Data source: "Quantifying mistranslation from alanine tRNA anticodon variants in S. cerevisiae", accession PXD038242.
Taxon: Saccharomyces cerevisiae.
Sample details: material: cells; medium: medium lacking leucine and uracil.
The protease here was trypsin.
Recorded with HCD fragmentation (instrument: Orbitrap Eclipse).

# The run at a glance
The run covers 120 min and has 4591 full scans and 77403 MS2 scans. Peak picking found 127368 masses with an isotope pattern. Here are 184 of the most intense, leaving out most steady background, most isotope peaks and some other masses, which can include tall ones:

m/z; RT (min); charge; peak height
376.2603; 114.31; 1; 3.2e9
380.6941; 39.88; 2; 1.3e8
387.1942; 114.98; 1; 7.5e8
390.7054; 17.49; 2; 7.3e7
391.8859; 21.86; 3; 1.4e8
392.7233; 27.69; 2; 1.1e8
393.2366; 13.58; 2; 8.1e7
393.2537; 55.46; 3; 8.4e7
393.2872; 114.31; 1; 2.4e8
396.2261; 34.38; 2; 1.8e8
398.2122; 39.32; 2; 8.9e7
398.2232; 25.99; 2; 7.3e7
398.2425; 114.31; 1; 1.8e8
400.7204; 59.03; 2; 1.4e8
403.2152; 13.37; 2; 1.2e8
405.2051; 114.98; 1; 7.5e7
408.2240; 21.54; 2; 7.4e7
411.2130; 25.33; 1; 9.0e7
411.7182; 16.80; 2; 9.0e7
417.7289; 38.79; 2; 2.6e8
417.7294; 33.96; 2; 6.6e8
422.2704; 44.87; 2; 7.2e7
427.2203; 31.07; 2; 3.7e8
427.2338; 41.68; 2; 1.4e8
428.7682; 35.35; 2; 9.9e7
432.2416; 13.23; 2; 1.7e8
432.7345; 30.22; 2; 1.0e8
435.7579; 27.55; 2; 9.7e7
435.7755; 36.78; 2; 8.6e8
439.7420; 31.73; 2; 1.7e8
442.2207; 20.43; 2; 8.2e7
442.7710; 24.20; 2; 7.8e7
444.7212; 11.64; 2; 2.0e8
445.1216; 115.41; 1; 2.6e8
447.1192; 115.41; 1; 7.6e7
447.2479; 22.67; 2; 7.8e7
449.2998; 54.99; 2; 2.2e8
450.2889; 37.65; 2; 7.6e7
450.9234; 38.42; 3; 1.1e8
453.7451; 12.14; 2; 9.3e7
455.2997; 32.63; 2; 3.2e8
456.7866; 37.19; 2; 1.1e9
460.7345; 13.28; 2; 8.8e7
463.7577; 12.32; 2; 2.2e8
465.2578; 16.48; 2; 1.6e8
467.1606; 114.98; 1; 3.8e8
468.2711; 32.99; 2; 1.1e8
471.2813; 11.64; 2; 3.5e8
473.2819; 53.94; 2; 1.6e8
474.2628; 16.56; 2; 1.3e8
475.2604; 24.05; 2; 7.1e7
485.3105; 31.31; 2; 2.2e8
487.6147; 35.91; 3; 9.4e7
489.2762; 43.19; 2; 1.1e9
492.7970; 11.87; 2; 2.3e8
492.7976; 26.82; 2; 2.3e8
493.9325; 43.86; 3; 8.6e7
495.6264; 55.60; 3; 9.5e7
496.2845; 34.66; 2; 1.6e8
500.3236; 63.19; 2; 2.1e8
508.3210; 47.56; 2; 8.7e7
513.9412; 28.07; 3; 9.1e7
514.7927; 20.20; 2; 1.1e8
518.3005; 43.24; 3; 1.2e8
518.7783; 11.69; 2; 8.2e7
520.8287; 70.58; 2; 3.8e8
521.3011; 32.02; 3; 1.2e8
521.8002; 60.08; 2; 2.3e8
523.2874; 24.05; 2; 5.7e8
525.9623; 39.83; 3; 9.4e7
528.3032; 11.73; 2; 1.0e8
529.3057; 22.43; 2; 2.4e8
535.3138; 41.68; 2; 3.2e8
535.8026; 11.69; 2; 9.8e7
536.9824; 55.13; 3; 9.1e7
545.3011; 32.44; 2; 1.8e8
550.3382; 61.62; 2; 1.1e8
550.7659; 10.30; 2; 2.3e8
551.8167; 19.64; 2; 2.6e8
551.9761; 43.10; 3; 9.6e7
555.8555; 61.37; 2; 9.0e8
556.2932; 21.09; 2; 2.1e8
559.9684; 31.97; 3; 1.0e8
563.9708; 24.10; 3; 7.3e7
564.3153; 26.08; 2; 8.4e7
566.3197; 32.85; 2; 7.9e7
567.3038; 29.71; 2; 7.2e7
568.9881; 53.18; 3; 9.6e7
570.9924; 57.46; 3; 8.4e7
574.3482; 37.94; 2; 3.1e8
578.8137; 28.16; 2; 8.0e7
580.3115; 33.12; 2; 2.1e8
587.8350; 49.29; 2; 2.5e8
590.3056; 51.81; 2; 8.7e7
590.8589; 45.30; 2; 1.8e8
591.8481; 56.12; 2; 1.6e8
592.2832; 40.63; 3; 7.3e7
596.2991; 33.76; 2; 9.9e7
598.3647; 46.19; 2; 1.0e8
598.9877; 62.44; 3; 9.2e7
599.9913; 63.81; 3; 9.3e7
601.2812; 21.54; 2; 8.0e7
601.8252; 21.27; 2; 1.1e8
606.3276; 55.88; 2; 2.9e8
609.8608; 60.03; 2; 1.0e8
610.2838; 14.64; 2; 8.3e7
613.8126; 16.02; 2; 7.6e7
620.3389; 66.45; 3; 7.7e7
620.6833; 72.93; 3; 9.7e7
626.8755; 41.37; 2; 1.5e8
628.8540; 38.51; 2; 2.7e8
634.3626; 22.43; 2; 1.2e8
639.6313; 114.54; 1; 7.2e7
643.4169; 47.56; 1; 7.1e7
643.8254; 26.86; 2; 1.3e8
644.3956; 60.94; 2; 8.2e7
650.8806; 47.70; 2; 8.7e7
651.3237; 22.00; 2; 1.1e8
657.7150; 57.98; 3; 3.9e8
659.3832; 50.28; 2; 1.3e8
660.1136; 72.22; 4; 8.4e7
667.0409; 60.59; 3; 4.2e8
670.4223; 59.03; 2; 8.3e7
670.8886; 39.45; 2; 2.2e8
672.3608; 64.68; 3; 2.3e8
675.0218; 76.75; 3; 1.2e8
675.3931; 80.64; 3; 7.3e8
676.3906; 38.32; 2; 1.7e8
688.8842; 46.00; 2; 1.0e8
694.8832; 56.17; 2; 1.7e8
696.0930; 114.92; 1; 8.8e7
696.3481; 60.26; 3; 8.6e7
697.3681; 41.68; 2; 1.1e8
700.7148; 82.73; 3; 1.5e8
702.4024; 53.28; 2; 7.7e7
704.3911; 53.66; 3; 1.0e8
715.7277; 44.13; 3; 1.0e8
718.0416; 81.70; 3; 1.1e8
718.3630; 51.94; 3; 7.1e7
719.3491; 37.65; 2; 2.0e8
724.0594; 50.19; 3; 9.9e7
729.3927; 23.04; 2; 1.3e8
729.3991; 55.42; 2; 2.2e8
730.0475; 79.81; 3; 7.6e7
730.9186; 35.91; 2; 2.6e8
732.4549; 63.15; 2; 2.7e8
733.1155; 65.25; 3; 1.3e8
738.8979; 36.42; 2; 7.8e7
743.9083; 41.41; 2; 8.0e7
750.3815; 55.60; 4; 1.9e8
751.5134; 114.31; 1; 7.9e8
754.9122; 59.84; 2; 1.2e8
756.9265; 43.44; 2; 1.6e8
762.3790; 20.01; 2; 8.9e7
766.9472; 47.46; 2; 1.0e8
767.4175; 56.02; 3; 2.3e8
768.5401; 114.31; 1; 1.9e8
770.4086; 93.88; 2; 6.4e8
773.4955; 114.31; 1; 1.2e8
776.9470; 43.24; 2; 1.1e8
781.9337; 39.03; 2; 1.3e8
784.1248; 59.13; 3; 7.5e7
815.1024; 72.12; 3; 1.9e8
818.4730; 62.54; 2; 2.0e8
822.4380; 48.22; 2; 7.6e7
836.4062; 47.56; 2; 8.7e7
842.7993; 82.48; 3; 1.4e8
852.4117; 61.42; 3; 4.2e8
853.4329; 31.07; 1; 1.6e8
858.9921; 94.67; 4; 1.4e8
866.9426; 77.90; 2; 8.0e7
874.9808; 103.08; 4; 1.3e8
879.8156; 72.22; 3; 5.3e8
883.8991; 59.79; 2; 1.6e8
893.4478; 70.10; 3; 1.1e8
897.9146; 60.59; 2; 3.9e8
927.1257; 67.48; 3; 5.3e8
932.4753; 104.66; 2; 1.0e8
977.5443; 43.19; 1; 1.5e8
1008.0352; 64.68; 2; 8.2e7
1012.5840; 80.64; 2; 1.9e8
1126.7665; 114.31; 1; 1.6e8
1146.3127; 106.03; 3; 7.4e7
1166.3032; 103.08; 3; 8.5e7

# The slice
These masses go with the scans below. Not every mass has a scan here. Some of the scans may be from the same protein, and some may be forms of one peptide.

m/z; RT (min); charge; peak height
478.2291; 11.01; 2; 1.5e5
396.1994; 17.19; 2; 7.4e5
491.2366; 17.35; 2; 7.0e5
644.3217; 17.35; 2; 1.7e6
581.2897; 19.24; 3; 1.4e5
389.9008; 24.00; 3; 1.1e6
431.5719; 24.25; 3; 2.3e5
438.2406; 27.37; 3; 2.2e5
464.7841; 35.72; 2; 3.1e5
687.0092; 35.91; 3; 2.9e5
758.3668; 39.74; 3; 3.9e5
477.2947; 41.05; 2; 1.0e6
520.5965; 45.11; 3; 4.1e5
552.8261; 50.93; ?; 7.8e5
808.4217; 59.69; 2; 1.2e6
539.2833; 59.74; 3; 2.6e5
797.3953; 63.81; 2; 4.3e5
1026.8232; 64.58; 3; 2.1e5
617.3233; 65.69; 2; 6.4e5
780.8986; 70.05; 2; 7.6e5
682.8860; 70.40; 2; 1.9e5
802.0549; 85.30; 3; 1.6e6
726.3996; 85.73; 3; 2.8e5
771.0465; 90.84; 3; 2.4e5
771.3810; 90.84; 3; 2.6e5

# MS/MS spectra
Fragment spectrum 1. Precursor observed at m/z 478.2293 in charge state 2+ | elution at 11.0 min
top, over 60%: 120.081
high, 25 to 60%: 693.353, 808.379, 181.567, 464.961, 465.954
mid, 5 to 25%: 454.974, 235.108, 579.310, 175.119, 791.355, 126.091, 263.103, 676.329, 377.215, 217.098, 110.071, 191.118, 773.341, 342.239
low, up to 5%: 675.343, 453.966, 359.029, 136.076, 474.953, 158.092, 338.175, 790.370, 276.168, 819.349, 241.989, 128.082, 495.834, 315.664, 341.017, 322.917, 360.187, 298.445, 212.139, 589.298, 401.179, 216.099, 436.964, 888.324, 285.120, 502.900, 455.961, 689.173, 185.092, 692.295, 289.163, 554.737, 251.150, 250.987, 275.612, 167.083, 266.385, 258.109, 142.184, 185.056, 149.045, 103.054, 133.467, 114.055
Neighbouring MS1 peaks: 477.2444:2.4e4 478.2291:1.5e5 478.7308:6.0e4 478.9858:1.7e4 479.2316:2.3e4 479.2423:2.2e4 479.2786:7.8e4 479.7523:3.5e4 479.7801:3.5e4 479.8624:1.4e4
Assigned peaks: [(120.081, "imm(F)"), (158.092, "y1-NH3"), (175.119, "y1"), (216.099, "int(NT)"), (235.108, "a2"), (263.103, "b2"), (276.168, "y2"), (338.175, "y6-H2O^2"), (360.187, "y3-NH3"), (377.215, "y3"), (579.310, "y5"), (675.343, "y6-H2O"), (676.329, "y6-NH3"), (693.353, "y6"), (790.370, "y7-H2O"), (791.355, "y7-NH3"), (808.379, "y7")]
Call: FDNTTTTR
Probability: 0.99
From: Probable ATP-dependent RNA helicase DHR2 (DHR2, P36009)

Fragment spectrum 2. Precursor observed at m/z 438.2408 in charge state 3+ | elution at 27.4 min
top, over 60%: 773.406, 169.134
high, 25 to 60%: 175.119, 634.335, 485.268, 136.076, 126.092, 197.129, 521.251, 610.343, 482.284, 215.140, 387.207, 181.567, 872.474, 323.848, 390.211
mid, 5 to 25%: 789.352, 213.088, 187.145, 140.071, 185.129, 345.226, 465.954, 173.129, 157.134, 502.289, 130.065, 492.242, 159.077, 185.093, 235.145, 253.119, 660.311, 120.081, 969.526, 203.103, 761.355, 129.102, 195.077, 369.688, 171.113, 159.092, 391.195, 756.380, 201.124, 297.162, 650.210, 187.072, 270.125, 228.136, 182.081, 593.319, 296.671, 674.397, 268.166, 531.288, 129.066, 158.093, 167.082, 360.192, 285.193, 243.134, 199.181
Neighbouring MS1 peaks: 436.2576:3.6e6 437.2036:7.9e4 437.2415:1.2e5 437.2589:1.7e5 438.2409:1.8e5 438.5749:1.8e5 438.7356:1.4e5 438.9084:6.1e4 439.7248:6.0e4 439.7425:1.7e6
Assigned peaks: [(126.092, "imm(K(ac)-NH3)"), (136.076, "imm(Y)"), (158.093, "y1-NH3"), (175.119, "y1"), (203.103, "a2"), (213.088, "b2-H2O"), (297.162, "y4-NH3^2"), (323.848, "y7^3"), (345.226, "y2"), (360.192, "int(PVY)"), (387.207, "y5^2"), (482.284, "y3"), (485.268, "y7^2"), (593.319, "y4-NH3"), (610.343, "y4"), (756.380, "y5-NH3"), (773.406, "y5"), (872.474, "y6"), (969.526, "y7")]
Call: ETLPVYQHK(ac)R
Probability: 0.99
From: Probable ATP-dependent RNA helicase DHR2 (DHR2, P36009)

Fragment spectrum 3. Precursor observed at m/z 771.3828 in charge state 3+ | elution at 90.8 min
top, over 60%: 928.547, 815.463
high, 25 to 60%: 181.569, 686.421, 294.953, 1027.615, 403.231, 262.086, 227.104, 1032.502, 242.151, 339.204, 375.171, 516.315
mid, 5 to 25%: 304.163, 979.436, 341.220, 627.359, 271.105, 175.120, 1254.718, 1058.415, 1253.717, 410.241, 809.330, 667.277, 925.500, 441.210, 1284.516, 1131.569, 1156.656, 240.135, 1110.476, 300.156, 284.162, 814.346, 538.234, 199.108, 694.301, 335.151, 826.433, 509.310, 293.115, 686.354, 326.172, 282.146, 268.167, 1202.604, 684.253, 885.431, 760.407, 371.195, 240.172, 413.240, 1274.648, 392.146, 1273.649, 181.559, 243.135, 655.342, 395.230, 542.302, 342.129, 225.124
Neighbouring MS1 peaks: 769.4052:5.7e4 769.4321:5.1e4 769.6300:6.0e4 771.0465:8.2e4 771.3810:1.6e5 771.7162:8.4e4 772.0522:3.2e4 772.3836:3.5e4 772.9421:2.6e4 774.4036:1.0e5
Assigned peaks: [(175.120, "y1"), (199.108, "int(PE-CO)"), (225.124, "int(LE-H2O)"), (227.104, "int(PE)"), (243.135, "int(LE)"), (262.086, "b2"), (282.146, "int(EK(ac)-H2O)"), (293.115, "int(YE)"), (300.156, "int(EK(ac))"), (304.163, "y2"), (326.172, "int(PEV)"), (342.129, "int(EDP)"), (375.171, "b3"), (392.146, "int(FED)"), (395.230, "int(LEK(ac)-H2O)"), (403.231, "y3"), (413.240, "int(LEK(ac))"), (516.315, "y4"), (538.234, "b4"), (627.359, "y10^2"), (667.277, "b5"), (686.421, "y5"), (814.346, "b6"), (815.463, "y6"), (928.547, "y7"), (1027.615, "y8"), (1058.415, "b8"), (1156.656, "y9"), (1253.717, "y10"), (1254.718, "y10+i"), (1284.516, "b10")]
Call: TC(cam)IYEFEDPEVLEK(ac)IVER with an M+1 precursor
Probability: 0.99
From: RNA annealing protein YRA2 (YRA2, P36036)

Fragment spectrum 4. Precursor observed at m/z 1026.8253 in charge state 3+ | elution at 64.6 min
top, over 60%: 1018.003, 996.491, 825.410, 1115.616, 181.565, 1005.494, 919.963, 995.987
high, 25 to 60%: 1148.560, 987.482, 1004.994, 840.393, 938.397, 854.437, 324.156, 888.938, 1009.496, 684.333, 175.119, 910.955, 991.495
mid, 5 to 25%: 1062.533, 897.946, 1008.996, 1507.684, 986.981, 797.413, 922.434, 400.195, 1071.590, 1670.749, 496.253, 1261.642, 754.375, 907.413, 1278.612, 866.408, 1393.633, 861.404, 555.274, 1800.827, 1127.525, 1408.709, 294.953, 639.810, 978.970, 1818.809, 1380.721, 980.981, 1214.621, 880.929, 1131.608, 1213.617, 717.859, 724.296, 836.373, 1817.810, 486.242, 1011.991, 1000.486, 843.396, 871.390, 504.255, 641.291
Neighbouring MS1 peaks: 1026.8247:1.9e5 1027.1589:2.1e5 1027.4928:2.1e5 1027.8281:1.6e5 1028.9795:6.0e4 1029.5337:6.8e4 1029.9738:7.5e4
Assigned peaks: [(175.119, "y1"), (324.156, "int(PPE)"), (496.253, "y8^2"), (639.810, "y11^2"), (641.291, "b5"), (684.333, "y6"), (754.375, "b6"), (797.413, "a7"), (825.410, "b7"), (854.437, "y7"), (991.495, "y8"), (1062.533, "y9"), (1127.525, "y19^2"), (1148.560, "b10"), (1261.642, "b11"), (1278.612, "y11"), (1380.721, "a12"), (1393.633, "y12"), (1408.709, "b12"), (1507.684, "y13"), (1670.749, "y14"), (1800.827, "b15"), (1817.810, "y15"), (1818.809, "y15+i")]
Call: (ac)-SRPEELAPPEIFYNDSEAHK(ac)YTGSTR
Probability: 0.99
From: 18S rRNA (guanine(1575)-N(7))-methyltransferase (BUD23, P25627)

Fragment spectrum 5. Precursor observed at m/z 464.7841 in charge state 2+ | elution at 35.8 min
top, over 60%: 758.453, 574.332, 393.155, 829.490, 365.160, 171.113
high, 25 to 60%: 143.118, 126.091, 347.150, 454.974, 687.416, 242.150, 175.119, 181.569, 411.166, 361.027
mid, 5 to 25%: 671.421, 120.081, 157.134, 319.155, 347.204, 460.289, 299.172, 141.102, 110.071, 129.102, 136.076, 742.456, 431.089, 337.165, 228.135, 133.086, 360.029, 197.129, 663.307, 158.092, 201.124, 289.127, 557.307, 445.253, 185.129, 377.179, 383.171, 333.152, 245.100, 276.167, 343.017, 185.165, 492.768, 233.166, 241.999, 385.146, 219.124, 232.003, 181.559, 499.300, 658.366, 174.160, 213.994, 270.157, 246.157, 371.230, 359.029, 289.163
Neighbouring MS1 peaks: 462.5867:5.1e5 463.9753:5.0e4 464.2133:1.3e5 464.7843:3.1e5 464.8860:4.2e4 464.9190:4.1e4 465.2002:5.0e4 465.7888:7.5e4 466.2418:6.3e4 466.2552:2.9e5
Assigned peaks: [(143.118, "a2"), (157.134, "int(AI-CO)"), (158.092, "y1-NH3"), (171.113, "b2"), (175.119, "y1"), (185.129, "int(AI)"), (228.135, "int(IN)"), (242.150, "b3"), (276.167, "y2"), (299.172, "int(AIN)"), (347.204, "y3"), (460.289, "y4"), (557.307, "y5-NH3"), (574.332, "y5"), (687.416, "y6"), (758.453, "y7"), (829.490, "y8")]
Call: VAAINLATR
Probability: 0.99
From: Probable ATP-dependent RNA helicase DHR2 (DHR2, P36009)

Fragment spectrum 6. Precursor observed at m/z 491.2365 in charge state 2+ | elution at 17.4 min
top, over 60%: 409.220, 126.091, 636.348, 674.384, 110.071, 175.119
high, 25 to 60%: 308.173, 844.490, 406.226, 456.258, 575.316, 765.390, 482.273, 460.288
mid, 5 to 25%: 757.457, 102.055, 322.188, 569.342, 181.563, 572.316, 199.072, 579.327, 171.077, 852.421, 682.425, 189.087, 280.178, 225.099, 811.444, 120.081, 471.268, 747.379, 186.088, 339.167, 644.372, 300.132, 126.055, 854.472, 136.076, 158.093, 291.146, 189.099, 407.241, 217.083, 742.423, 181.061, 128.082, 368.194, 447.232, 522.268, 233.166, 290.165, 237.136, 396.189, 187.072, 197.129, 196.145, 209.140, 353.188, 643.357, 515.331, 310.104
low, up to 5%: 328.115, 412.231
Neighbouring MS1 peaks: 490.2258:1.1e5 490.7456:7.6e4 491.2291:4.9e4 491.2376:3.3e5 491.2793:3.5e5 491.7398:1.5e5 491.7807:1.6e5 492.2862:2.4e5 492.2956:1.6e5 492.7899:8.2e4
Assigned peaks: [(102.055, "a1"), (120.081, "imm(F)"), (126.091, "imm(K(ac)-NH3)"), (158.093, "y1-NH3"), (175.119, "y1"), (189.087, "a2"), (199.072, "b2-H2O"), (217.083, "b2"), (290.165, "y4^2"), (322.188, "y2"), (328.115, "b3-H2O"), (409.220, "y3"), (579.327, "y4"), (636.348, "y5"), (747.379, "y6-H2O"), (765.390, "y6"), (852.421, "y7")]
Call: ESEGK(ac)SFR
Probability: 0.99
From: Probable ATP-dependent RNA helicase DHR2 (DHR2, P36009)

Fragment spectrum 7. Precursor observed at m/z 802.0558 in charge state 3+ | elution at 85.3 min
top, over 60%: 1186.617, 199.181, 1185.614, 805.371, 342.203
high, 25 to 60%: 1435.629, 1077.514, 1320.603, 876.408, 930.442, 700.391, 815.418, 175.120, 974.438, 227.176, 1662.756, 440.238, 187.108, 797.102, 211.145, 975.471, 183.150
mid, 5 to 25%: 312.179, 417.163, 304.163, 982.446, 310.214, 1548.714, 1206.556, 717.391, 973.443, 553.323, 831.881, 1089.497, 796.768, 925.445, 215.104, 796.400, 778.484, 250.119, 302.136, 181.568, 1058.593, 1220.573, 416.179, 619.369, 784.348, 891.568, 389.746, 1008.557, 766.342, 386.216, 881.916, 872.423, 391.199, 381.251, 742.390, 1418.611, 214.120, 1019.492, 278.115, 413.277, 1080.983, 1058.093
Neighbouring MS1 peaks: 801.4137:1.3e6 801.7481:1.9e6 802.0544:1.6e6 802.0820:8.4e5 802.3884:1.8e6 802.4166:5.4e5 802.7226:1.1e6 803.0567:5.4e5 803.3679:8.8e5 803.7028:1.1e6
Assigned peaks: [(175.120, "y1"), (187.108, "int(VS)"), (199.181, "a2"), (214.120, "int(VN)"), (215.104, "int(DV)"), (227.176, "b2"), (302.136, "int(DVS)"), (312.179, "y2"), (342.203, "b3"), (416.179, "int(SDVN)"), (417.163, "int(DVSD)"), (440.238, "y3"), (553.323, "y4"), (700.391, "y5"), (766.342, "y12-NH3^2"), (815.418, "y6"), (831.881, "y13^2"), (930.442, "y7"), (973.443, "y16-H2O^2"), (982.446, "y16^2"), (1077.514, "y8"), (1080.983, "y18-NH3^2"), (1089.497, "y18^2"), (1206.556, "y9"), (1320.603, "y10"), (1418.611, "y11-NH3"), (1435.629, "y11"), (1548.714, "y12"), (1662.756, "y13")]
Call: ILDVSDVNLDNEFDDFLQHR
Probability: 0.99
From: Uncharacterized protein YGL117W (YGL117W, P53133)
Probable second peptide in the scan: NYINDNGLSLIPLVAPSTTDER [z=3] - b2 278.115, y2 304.163, b3 391.199, y7 805.371, y8 876.408, y9 975.471, y11 1185.614

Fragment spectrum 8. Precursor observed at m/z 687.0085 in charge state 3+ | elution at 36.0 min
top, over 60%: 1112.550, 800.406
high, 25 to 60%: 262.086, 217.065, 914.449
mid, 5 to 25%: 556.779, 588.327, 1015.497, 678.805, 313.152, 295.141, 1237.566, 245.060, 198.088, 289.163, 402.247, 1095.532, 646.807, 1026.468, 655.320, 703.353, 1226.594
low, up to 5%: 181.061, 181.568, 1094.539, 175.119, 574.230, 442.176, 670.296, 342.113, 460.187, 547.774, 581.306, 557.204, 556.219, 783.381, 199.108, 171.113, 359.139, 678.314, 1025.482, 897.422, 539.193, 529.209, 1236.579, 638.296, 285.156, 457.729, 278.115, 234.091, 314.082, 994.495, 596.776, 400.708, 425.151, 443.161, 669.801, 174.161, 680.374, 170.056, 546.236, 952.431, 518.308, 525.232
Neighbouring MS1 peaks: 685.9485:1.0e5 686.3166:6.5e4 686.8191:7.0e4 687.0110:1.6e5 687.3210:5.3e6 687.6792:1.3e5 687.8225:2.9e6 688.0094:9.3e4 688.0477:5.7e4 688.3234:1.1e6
Assigned peaks: [(171.113, "b2"), (175.119, "y1"), (581.306, "y5"), (680.374, "y6"), (952.431, "b8"), (994.495, "y9")]
Call: VAQEHGC(cam)K(ac)LGEQVGYSVR
Probability: 0.80
From: Probable ATP-dependent RNA helicase DHR2 (DHR2, P36009), if the peptide is right

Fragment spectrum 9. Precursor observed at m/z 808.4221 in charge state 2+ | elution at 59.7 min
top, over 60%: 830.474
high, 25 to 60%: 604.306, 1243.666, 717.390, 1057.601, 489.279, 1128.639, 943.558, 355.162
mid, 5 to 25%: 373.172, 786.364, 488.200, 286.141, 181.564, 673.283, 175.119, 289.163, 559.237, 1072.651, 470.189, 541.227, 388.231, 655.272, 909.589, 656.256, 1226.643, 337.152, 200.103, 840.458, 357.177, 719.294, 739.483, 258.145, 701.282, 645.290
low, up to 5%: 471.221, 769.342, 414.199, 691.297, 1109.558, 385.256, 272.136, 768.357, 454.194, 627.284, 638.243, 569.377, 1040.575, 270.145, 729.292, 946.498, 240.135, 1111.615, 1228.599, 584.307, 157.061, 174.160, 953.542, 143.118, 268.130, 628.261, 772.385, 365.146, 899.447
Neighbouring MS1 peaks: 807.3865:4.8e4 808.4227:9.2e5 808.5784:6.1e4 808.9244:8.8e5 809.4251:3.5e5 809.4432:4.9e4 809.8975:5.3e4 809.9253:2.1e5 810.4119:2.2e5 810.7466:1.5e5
Assigned peaks: [(143.118, "imm(K(ac))"), (175.119, "y1"), (240.135, "int(SK(ac)-H2O)"), (258.145, "int(SK(ac))"), (272.136, "y2-NH3"), (286.141, "int(K(ac)D)"), (289.163, "y2"), (355.162, "b3-H2O"), (357.177, "int(K(ac)DA)"), (373.172, "b3"), (388.231, "y3"), (414.199, "int(DANI)"), (470.189, "b4-H2O"), (471.221, "int(K(ac)DAN)"), (488.200, "b4"), (489.279, "y4"), (541.227, "b5-H2O"), (559.237, "b5"), (604.306, "y5"), (655.272, "b6-H2O"), (656.256, "b6-NH3"), (673.283, "b6"), (717.390, "y6"), (768.357, "b7-H2O"), (769.342, "b7-NH3"), (786.364, "b7"), (830.474, "y7"), (899.447, "b8"), (943.558, "y8"), (1040.575, "y9-NH3"), (1057.601, "y9"), (1109.558, "b10-H2O"), (1111.615, "y10-NH3"), (1128.639, "y10"), (1226.643, "y11-NH3"), (1228.599, "b11"), (1243.666, "y11")]
Call: DSK(ac)DANILIDTVNR
Probability: 0.98
From: Uncharacterized protein YGL117W (YGL117W, P53133)

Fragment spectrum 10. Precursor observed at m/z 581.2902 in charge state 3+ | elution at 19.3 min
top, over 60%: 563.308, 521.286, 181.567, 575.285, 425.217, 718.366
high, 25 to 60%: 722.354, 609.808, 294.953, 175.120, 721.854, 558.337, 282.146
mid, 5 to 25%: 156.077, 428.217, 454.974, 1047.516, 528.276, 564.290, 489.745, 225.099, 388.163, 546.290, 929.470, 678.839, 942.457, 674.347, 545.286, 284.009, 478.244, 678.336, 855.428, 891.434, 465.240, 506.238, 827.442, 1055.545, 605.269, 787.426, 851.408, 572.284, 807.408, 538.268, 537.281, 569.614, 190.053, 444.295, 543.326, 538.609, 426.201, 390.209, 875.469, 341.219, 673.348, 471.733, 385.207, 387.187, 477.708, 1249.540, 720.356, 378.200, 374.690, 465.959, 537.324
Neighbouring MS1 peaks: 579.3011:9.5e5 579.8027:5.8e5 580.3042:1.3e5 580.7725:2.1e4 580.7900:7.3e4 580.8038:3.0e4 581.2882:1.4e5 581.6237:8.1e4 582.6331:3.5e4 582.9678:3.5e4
Assigned peaks: [(175.120, "y1"), (282.146, "b2-H2O"), (387.187, "b3"), (388.163, "int(SHY)"), (428.217, "y6^2"), (444.295, "y3"), (471.733, "y7^2"), (506.238, "b4-H2O"), (528.276, "y8^2"), (558.337, "y4"), (575.285, "p-H2O^3"), (609.808, "y9^2"), (678.336, "y10^2"), (678.839, "y10^2+i"), (718.366, "y5"), (721.854, "y11^2"), (722.354, "y11^2+i"), (855.428, "y6"), (942.457, "y7"), (1055.545, "y8")]
Call: EK(ac)SHYLSHC(cam)NVK(ac)R
Probability: 0.90
From: Carbonic anhydrase (NCE103, P53615)

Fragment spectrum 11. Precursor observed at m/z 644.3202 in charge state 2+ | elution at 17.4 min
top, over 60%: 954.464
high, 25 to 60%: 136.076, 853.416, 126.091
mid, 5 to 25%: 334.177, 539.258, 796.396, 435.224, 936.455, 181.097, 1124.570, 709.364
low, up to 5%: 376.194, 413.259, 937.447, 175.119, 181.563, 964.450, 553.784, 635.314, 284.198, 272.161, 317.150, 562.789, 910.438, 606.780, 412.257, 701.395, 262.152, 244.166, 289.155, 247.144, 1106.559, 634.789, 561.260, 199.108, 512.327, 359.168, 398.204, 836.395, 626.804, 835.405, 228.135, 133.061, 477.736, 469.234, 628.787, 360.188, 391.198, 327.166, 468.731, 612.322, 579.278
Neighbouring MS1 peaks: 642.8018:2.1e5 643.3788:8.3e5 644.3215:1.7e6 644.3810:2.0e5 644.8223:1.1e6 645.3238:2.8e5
Assigned peaks: [(126.091, "imm(K(ac)-NH3)"), (136.076, "imm(Y)"), (175.119, "y1"), (244.166, "int(K(ac)T-CO)"), (262.152, "y2"), (272.161, "int(K(ac)T)"), (317.150, "b2-NH3"), (334.177, "b2"), (359.168, "y3-NH3"), (376.194, "y3"), (435.224, "b3"), (468.731, "y8-H2O^2"), (469.234, "y8-H2O^2+i"), (477.736, "y8^2"), (539.258, "y4"), (553.784, "y9-H2O^2"), (562.789, "y9^2"), (579.278, "b5"), (635.314, "p-H2O^2"), (709.364, "y5"), (796.396, "y6"), (835.405, "y7-H2O"), (836.395, "y7-NH3"), (853.416, "y7"), (936.455, "y8-H2O"), (937.447, "y8-NH3"), (954.464, "y8"), (1106.559, "y9-H2O"), (1124.570, "y9")]
Call: YK(ac)TGSK(ac)YNSR
Probability: 0.90
From: Uncharacterized protein YKL063C (YKL063C, P35725)

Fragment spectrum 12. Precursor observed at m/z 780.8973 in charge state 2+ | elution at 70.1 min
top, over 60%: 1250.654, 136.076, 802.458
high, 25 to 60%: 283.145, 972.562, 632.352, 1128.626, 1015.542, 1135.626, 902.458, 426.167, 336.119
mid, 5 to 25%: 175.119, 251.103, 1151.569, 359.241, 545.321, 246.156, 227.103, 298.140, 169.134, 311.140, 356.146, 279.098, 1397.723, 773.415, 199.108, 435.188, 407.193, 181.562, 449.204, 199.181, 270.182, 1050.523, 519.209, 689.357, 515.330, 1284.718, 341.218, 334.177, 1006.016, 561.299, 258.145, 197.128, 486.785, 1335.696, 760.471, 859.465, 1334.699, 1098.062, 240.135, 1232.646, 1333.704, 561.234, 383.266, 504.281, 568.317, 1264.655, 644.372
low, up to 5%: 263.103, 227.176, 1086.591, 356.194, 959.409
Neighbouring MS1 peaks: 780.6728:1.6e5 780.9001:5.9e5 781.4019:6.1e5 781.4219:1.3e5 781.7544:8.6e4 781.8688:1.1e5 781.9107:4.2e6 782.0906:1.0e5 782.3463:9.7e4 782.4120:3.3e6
Assigned peaks: [(136.076, "imm(Y)"), (175.119, "y1"), (240.135, "int(K(ac)S-H2O)"), (246.156, "y2"), (251.103, "int(DY-CO)"), (258.145, "int(K(ac)S)"), (263.103, "int(FD)"), (279.098, "int(DY)"), (283.145, "a2"), (311.140, "b2"), (334.177, "int(YK(ac))"), (341.218, "int(K(ac)K(ac))"), (359.241, "y3"), (426.167, "b3"), (449.204, "int(DYK(ac))"), (486.785, "y7^2"), (504.281, "int(YK(ac)K(ac))"), (545.321, "y4"), (568.317, "y8^2"), (632.352, "y5"), (802.458, "y6"), (972.562, "y7"), (1135.626, "y8"), (1232.646, "y9-H2O"), (1250.654, "y9"), (1397.723, "y10")]
Call: YFDYK(ac)K(ac)SWLAR
Probability: 0.90
From: General negative regulator of transcription subunit 5 (NOT5, Q12514)

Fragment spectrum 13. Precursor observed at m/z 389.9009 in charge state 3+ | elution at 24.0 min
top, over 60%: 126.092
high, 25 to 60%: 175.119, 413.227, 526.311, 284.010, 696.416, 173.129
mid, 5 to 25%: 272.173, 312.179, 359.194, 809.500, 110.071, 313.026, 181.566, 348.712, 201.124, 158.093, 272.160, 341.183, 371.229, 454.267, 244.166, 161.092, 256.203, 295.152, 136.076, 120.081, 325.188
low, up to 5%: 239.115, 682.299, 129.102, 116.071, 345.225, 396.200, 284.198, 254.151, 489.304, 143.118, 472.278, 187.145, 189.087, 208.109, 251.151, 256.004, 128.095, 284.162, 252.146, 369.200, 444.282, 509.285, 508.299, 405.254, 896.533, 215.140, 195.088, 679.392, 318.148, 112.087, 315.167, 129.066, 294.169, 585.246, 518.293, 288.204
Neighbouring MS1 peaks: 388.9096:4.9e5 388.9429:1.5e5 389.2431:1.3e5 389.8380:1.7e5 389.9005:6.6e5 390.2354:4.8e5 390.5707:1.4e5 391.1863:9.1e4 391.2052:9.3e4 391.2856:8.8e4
Assigned peaks: [(110.071, "imm(H)"), (112.087, "imm(R-NH3)"), (126.092, "imm(K(ac)-NH3)"), (143.118, "a1"), (158.093, "y1-NH3"), (161.092, "int(TS-CO)"), (173.129, "int(SL-CO)"), (175.119, "y1"), (187.145, "int(IT-CO)"), (189.087, "int(TS)"), (201.124, "int(SL)"), (215.140, "int(IT)"), (239.115, "int(TH)"), (244.166, "a2"), (254.151, "b2-H2O"), (256.203, "int(LK(ac)-CO)"), (272.160, "b2"), (284.198, "int(LK(ac))"), (294.169, "y2-H2O"), (295.152, "y2-NH3"), (312.179, "y2"), (341.183, "b3-H2O"), (348.712, "y5^2"), (359.194, "b3"), (371.229, "int(SLK(ac))"), (396.200, "y3-NH3"), (405.254, "y6^2"), (413.227, "y3"), (444.282, "a4"), (454.267, "b4-H2O"), (472.278, "b4"), (508.299, "y4-H2O"), (509.285, "y4-NH3"), (526.311, "y4"), (679.392, "y5-NH3"), (696.416, "y5"), (809.500, "y6"), (896.533, "y7")]
Call: K(ac)TSLK(ac)ITHR
Probability: 0.85
From: Uncharacterized protein YGL117W (YGL117W, P53133)

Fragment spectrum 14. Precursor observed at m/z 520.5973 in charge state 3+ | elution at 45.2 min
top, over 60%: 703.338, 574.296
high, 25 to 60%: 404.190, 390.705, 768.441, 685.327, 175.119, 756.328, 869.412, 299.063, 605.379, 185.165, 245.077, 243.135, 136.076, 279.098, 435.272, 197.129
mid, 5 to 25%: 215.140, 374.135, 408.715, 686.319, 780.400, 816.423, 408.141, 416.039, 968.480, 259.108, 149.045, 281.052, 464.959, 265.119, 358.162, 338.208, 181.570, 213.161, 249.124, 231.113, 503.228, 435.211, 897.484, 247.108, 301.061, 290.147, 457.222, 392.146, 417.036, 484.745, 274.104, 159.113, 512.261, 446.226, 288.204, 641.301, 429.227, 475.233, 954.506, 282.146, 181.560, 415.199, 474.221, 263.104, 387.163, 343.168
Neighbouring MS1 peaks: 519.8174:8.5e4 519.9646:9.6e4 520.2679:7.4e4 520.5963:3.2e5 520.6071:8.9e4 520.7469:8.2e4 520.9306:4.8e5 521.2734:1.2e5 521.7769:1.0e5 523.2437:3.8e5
Assigned peaks: [(136.076, "imm(Y)"), (175.119, "y1"), (265.119, "a2"), (358.162, "int(IDE)"), (435.211, "y7^2"), (484.745, "y8^2"), (512.261, "y4"), (641.301, "y5"), (756.328, "y6"), (869.412, "y7"), (968.480, "y8")]
Call: EYSVIVIDEAHER
Probability: 0.99
From: Probable ATP-dependent RNA helicase DHR2 (DHR2, P36009)

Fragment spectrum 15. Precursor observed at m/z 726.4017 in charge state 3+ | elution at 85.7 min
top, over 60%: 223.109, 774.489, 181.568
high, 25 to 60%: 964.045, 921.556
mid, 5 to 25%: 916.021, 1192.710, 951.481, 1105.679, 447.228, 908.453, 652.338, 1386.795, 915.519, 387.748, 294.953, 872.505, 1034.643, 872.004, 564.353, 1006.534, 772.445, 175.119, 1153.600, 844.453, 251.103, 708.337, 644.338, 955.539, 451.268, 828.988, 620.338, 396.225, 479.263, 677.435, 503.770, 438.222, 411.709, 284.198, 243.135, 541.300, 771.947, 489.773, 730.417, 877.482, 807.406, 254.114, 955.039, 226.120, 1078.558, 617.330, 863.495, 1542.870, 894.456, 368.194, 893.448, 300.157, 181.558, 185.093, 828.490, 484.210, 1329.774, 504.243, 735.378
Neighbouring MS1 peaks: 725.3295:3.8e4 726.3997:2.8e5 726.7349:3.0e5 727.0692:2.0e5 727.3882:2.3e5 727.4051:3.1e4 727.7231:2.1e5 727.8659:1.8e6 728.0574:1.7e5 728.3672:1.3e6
Assigned peaks: [(175.119, "y1"), (185.093, "int(PS)"), (223.109, "a2"), (251.103, "b2"), (387.748, "y6^2"), (451.268, "y3"), (541.300, "int(PSSLGV)"), (564.353, "y4"), (677.435, "y5"), (771.947, "y14^2"), (772.445, "y14^2+i"), (774.489, "y6"), (828.490, "y15^2"), (828.988, "y15^2+i"), (863.495, "y16-NH3^2"), (872.004, "y16^2"), (872.505, "y16^2+i"), (915.519, "y17^2"), (916.021, "y17^2+i"), (921.556, "y7"), (955.039, "y18-H2O^2"), (955.539, "y18-NH3^2"), (964.045, "y18^2"), (1034.643, "y8"), (1105.679, "y9"), (1192.710, "y10"), (1329.774, "y11"), (1386.795, "y12"), (1542.870, "y14")]
Call: SYPSSLGVGHSALFPLIYIR
Probability: 0.99
From: Uncharacterized protein YGL117W (YGL117W, P53133)

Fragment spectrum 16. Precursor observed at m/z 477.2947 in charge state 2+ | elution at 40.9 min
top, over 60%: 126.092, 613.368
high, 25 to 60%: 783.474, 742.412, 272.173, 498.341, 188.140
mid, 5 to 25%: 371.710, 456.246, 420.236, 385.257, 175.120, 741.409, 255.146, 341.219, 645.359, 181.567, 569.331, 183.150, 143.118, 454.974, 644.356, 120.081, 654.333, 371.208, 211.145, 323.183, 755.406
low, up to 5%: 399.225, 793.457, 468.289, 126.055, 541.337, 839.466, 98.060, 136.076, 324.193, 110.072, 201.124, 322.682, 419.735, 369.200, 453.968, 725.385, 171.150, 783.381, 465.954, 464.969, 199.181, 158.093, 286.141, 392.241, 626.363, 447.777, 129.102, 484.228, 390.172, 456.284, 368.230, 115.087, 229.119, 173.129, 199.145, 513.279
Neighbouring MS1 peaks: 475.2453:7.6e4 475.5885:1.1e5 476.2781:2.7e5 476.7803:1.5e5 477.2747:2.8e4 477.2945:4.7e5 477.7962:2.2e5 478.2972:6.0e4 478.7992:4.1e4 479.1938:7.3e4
Assigned peaks: [(126.092, "imm(K(ac)-NH3)"), (143.118, "a1"), (158.093, "y1-NH3"), (175.120, "y1"), (183.150, "int(LP-CO)"), (201.124, "int(DL-CO)"), (211.145, "int(LP)"), (229.119, "int(DL)"), (255.146, "y2-NH3"), (272.173, "y2"), (286.141, "int(K(ac)D)"), (324.193, "b2-NH3"), (341.219, "b2"), (368.230, "y3-NH3"), (385.257, "y3"), (392.241, "y6^2"), (399.225, "int(K(ac)DL)"), (456.246, "b3"), (468.289, "p-H2O^2"), (498.341, "y4"), (541.337, "a4"), (569.331, "b4"), (613.368, "y5"), (783.474, "y6")]
Call: K(ac)K(ac)DLLPR
Probability: 0.90
From: Uncharacterized protein YKL063C (YKL063C, P35725)

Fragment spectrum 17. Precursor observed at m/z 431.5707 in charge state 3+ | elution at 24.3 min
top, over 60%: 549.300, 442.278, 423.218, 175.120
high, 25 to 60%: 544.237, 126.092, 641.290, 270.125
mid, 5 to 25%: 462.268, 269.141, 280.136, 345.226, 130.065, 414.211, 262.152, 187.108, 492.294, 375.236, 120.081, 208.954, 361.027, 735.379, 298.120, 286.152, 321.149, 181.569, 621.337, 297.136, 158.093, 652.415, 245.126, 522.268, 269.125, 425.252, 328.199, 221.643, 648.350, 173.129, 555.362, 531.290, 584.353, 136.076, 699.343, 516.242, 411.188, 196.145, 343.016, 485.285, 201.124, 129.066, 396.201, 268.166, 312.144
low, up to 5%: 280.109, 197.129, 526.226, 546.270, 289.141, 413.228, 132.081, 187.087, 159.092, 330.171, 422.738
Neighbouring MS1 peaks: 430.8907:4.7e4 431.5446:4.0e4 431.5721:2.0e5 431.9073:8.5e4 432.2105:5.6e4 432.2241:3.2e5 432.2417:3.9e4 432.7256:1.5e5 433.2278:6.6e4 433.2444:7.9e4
Assigned peaks: [(126.092, "imm(K(ac)-NH3)"), (158.093, "y1-NH3"), (175.120, "y1"), (221.643, "y3^2"), (269.125, "b2-NH3"), (286.152, "b2"), (312.144, "b5-H2O^2"), (321.149, "b5^2"), (328.199, "y2-NH3"), (345.226, "y2"), (375.236, "y6^2"), (425.252, "y3-NH3"), (442.278, "y3"), (516.242, "a4"), (526.226, "b4-H2O"), (544.237, "b4"), (555.362, "y4"), (641.290, "b5"), (652.415, "y5")]
Call: EREEPPLPK(ac)R
Probability: 0.99
From: RNA annealing protein YRA2 (YRA2, P36036)

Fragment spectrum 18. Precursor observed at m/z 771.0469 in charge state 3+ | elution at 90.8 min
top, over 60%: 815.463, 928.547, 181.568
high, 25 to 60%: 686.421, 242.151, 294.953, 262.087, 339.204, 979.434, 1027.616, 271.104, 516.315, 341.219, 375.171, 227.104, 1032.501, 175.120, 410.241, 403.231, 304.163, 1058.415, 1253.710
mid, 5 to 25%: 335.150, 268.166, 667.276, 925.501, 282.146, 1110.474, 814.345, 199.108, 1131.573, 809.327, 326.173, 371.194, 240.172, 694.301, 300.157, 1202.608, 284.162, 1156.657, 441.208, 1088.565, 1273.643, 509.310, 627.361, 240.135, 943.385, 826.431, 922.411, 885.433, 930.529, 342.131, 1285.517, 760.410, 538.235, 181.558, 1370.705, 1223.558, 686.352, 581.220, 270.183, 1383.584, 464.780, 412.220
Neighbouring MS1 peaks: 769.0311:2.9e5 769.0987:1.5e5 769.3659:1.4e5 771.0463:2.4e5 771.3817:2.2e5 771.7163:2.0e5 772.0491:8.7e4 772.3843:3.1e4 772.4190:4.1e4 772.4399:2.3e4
Assigned peaks: [(175.120, "y1"), (199.108, "int(PE-CO)"), (227.104, "int(PE)"), (262.087, "b2"), (282.146, "int(EK(ac)-H2O)"), (300.157, "int(EK(ac))"), (304.163, "y2"), (326.173, "int(PEV)"), (342.131, "int(EDP)"), (375.171, "b3"), (403.231, "y3"), (464.780, "y7^2"), (516.315, "y4"), (538.235, "b4"), (627.361, "y10^2"), (667.276, "b5"), (686.421, "y5"), (814.345, "b6"), (815.463, "y6"), (928.547, "y7"), (943.385, "b7"), (1027.616, "y8"), (1058.415, "b8"), (1156.657, "y9"), (1253.710, "y10"), (1383.584, "b11")]
Call: TC(cam)IYEFEDPEVLEK(ac)IVER
Probability: 0.99
From: RNA annealing protein YRA2 (YRA2, P36036)

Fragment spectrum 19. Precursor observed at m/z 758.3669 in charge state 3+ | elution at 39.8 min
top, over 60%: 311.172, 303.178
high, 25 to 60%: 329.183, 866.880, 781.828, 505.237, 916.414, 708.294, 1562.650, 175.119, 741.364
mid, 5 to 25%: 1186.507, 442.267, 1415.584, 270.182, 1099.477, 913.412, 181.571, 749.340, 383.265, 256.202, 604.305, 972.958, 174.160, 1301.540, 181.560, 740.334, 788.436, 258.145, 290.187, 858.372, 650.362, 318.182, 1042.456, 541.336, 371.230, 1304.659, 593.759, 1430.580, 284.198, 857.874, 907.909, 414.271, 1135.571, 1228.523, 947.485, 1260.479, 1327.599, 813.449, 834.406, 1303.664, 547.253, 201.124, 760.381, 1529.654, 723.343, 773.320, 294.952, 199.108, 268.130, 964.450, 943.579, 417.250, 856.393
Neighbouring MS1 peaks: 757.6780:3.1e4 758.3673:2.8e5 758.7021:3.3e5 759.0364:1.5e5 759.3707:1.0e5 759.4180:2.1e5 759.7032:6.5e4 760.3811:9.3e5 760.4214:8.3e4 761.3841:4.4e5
Assigned peaks: [(175.119, "y1"), (256.202, "int(K(ac)I-CO)"), (258.145, "int(SK(ac))"), (270.182, "int(VK(ac))"), (284.198, "int(K(ac)I)"), (290.187, "int(K(ac)F-CO)"), (303.178, "y2"), (311.172, "b3-H2O"), (318.182, "int(K(ac)F)"), (329.183, "b3"), (371.230, "int(SK(ac)I)"), (383.265, "int(K(ac)IV)"), (414.271, "a4"), (417.250, "int(VK(ac)F)"), (442.267, "b4"), (505.237, "y4"), (541.336, "b5"), (547.253, "int(K(ac)FND)"), (593.759, "y11^2"), (604.305, "y5"), (708.294, "y13^2"), (741.364, "y6"), (773.320, "y14-NH3^2"), (781.828, "y14^2"), (856.393, "y7"), (857.874, "y15-H2O^2"), (858.372, "y15-NH3^2"), (866.880, "y15^2"), (907.909, "y16-NH3^2"), (913.412, "y8"), (916.414, "y16^2"), (964.450, "y17-NH3^2"), (972.958, "y17^2"), (1042.456, "y9"), (1099.477, "y10"), (1186.507, "y11"), (1301.540, "y12"), (1415.584, "y13"), (1562.650, "y14")]
Call: ASK(ac)IVK(ac)FNDSGEGDHVSDQR
Probability: 0.90
From: Probable ATP-dependent RNA helicase DHR2 (DHR2, P36009)

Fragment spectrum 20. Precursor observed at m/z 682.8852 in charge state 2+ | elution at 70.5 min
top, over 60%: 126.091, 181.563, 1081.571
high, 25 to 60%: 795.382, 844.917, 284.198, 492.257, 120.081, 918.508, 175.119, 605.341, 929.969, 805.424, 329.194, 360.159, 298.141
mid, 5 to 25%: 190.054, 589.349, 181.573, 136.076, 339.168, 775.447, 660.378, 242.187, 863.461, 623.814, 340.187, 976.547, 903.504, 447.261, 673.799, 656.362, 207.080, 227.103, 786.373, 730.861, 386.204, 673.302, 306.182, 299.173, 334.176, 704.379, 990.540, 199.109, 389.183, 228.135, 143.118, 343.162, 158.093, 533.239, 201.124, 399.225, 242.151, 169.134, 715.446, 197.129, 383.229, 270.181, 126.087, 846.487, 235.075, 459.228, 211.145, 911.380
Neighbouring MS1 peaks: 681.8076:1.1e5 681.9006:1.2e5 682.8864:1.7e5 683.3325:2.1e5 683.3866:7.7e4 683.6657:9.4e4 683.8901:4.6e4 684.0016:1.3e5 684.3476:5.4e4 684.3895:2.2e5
Assigned peaks: [(126.091, "imm(K(ac)-NH3)"), (136.076, "imm(Y)"), (143.118, "imm(K(ac))"), (158.093, "y1-NH3"), (175.119, "y1"), (284.198, "b2"), (447.261, "b3"), (589.349, "y5"), (704.379, "y6"), (805.424, "y7"), (918.508, "y8"), (1081.571, "y9")]
Call: LK(ac)YLTDGMLLR
Probability: 0.85
Alternative assignments: (ac)-LKYLTDGMLLR (0.05)
From: Probable ATP-dependent RNA helicase DHR2 (DHR2, P36009)

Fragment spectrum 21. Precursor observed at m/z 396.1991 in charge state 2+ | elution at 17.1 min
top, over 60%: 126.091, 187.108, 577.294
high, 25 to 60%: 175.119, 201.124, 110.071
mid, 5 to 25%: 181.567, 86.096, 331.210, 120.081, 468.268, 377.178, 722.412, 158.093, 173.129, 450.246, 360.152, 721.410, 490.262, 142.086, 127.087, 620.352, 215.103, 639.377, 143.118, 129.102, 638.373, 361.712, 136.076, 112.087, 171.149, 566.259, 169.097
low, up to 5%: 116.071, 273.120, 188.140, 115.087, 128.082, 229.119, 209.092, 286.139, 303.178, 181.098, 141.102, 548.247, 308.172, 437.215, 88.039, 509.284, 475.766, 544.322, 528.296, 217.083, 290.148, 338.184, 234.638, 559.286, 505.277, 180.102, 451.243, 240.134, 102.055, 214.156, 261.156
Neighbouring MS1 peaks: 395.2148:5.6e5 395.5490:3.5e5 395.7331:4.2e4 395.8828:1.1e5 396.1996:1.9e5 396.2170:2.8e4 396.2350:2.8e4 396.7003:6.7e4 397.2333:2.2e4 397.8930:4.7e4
Assigned peaks: [(86.096, "imm(L/I)"), (88.039, "a1"), (112.087, "imm(R-NH3)"), (158.093, "y1-NH3"), (173.129, "int(SI-CO)"), (175.119, "y1"), (187.108, "a2"), (201.124, "int(SI)"), (215.103, "b2"), (273.120, "y2-NH3"), (290.148, "y2"), (360.152, "y3-NH3"), (377.178, "y3"), (490.262, "y4"), (559.286, "y5-H2O"), (577.294, "y5")]
Call: DVSISDR
Probability: 0.90
From: General negative regulator of transcription subunit 5 (NOT5, Q12514)

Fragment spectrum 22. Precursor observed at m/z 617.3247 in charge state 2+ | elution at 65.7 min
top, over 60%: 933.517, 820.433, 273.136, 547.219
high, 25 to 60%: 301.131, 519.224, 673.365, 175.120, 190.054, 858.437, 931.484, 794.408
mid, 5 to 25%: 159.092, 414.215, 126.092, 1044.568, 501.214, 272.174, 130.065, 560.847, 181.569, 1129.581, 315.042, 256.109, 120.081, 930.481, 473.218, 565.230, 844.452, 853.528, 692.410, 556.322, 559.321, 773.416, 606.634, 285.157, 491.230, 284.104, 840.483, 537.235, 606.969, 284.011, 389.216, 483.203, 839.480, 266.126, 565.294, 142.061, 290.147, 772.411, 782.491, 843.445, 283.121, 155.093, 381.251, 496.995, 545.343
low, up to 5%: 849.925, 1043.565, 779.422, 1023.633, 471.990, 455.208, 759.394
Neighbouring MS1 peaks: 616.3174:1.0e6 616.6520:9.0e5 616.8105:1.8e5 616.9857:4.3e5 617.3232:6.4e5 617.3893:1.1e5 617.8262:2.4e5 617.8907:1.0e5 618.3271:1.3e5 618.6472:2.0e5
Assigned peaks: [(120.081, "imm(F)"), (126.092, "imm(K(ac)-NH3)"), (159.092, "imm(W)"), (175.120, "y1"), (273.136, "a2"), (283.121, "b2-H2O"), (284.104, "b2-NH3"), (285.157, "int(NK(ac))"), (290.147, "y2"), (301.131, "b2"), (389.216, "y3"), (414.215, "b3"), (559.321, "y4"), (673.365, "y5"), (820.433, "y6"), (933.517, "y7")]
Call: NWLFNK(ac)VDR
Probability: 0.99
From: General negative regulator of transcription subunit 5 (NOT5, Q12514)

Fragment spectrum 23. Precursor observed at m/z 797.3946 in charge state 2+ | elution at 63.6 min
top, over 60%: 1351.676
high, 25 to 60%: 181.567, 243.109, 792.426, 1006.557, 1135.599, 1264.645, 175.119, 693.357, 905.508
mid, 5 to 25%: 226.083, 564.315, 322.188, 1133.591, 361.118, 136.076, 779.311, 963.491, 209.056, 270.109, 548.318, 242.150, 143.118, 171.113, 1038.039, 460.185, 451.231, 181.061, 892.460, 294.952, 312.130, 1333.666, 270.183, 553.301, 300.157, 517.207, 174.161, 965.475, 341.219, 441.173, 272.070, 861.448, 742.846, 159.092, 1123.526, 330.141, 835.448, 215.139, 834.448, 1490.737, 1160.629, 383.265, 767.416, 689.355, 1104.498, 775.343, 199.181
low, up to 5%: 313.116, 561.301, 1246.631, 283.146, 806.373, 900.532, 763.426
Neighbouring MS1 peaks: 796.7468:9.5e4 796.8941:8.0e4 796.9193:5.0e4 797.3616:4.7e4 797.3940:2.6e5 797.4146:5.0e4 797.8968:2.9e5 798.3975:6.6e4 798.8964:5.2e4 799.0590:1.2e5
Assigned peaks: [(175.119, "y1"), (215.139, "int(TL)"), (226.083, "b2-NH3"), (243.109, "b2"), (312.130, "b3-H2O"), (313.116, "b3-NH3"), (322.188, "y2"), (330.141, "b3"), (441.173, "b4-H2O"), (451.231, "y3"), (564.315, "y4"), (693.357, "y5"), (792.426, "y6"), (905.508, "y7"), (1006.557, "y8"), (1135.599, "y9"), (1246.631, "y10-H2O"), (1264.645, "y10"), (1333.666, "y11-H2O"), (1351.676, "y11")]
Call: NQSEETLVELEFR
Probability: 0.99
From: Uncharacterized protein YGL117W (YGL117W, P53133)

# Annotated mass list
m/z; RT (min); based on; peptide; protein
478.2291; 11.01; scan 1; FDNTTTTR; DHR2
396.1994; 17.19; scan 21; DVSISDR; NOT5
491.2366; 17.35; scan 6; ESEGK(ac)SFR; DHR2
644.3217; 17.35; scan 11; YK(ac)TGSK(ac)YNSR; YKL063C
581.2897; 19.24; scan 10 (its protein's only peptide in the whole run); EK(ac)SHYLSHC(cam)NVK(ac)R; NCE103 (rests on one peptide)
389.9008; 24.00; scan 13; K(ac)TSLK(ac)ITHR; YGL117W
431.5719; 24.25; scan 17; EREEPPLPK(ac)R; YRA2
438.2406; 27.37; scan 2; ETLPVYQHK(ac)R; DHR2
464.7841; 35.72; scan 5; VAAINLATR; DHR2
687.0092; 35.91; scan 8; VAQEHGC(cam)K(ac)LGEQVGYSVR (uncertain); DHR2, if the peptide is right
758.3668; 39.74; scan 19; ASK(ac)IVK(ac)FNDSGEGDHVSDQR; DHR2
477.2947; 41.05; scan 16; K(ac)K(ac)DLLPR; YKL063C
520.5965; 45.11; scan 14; EYSVIVIDEAHER; DHR2
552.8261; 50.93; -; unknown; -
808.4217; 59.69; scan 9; DSK(ac)DANILIDTVNR; YGL117W
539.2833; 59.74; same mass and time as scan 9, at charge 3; DSK(ac)DANILIDTVNR; YGL117W
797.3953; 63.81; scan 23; NQSEETLVELEFR; YGL117W
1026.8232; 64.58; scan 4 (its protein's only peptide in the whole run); (ac)-SRPEELAPPEIFYNDSEAHK(ac)YTGSTR; BUD23 (rests on one peptide)
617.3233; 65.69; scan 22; NWLFNK(ac)VDR; NOT5
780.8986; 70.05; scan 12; YFDYK(ac)K(ac)SWLAR; NOT5
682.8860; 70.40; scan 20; LK(ac)YLTDGMLLR (site uncertain); DHR2
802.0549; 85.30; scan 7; ILDVSDVNLDNEFDDFLQHR; YGL117W
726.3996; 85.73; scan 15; SYPSSLGVGHSALFPLIYIR; YGL117W
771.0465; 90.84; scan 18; TC(cam)IYEFEDPEVLEK(ac)IVER; YRA2
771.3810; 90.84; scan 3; TC(cam)IYEFEDPEVLEK(ac)IVER with an M+1 precursor; YRA2

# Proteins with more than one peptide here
- Scans 1, 2, 5, 6, 14, 19 and 20: 7 peptides of Probable ATP-dependent RNA helicase DHR2 (DHR2, P36009). These scans cover residues 36-55, 79-88, 139-147, 166-173, 176-186, 196-208 and 415-422 of its 735 residues. Scan 8 may belong here too.
- Scans 3, 17 and 18: 2 peptides of RNA annealing protein YRA2 (YRA2, P36036). These scans cover residues 56-65 and 103-120 of its 203 residues.
- Scans 7, 9, 13, 15 and 23: 5 peptides of Uncharacterized protein YGL117W (YGL117W, P53133). These scans cover residues 72-91, 176-189 and 221-262 of its 265 residues.
- Scans 11 and 16: 2 peptides of Uncharacterized protein YKL063C (YKL063C, P35725). These scans cover residues 8-24 of its 167 residues.
- Scans 12, 21 and 22: 3 peptides of General negative regulator of transcription subunit 5 (NOT5, Q12514). These scans cover residues 254-260, 502-510 and 534-544 of its 560 residues.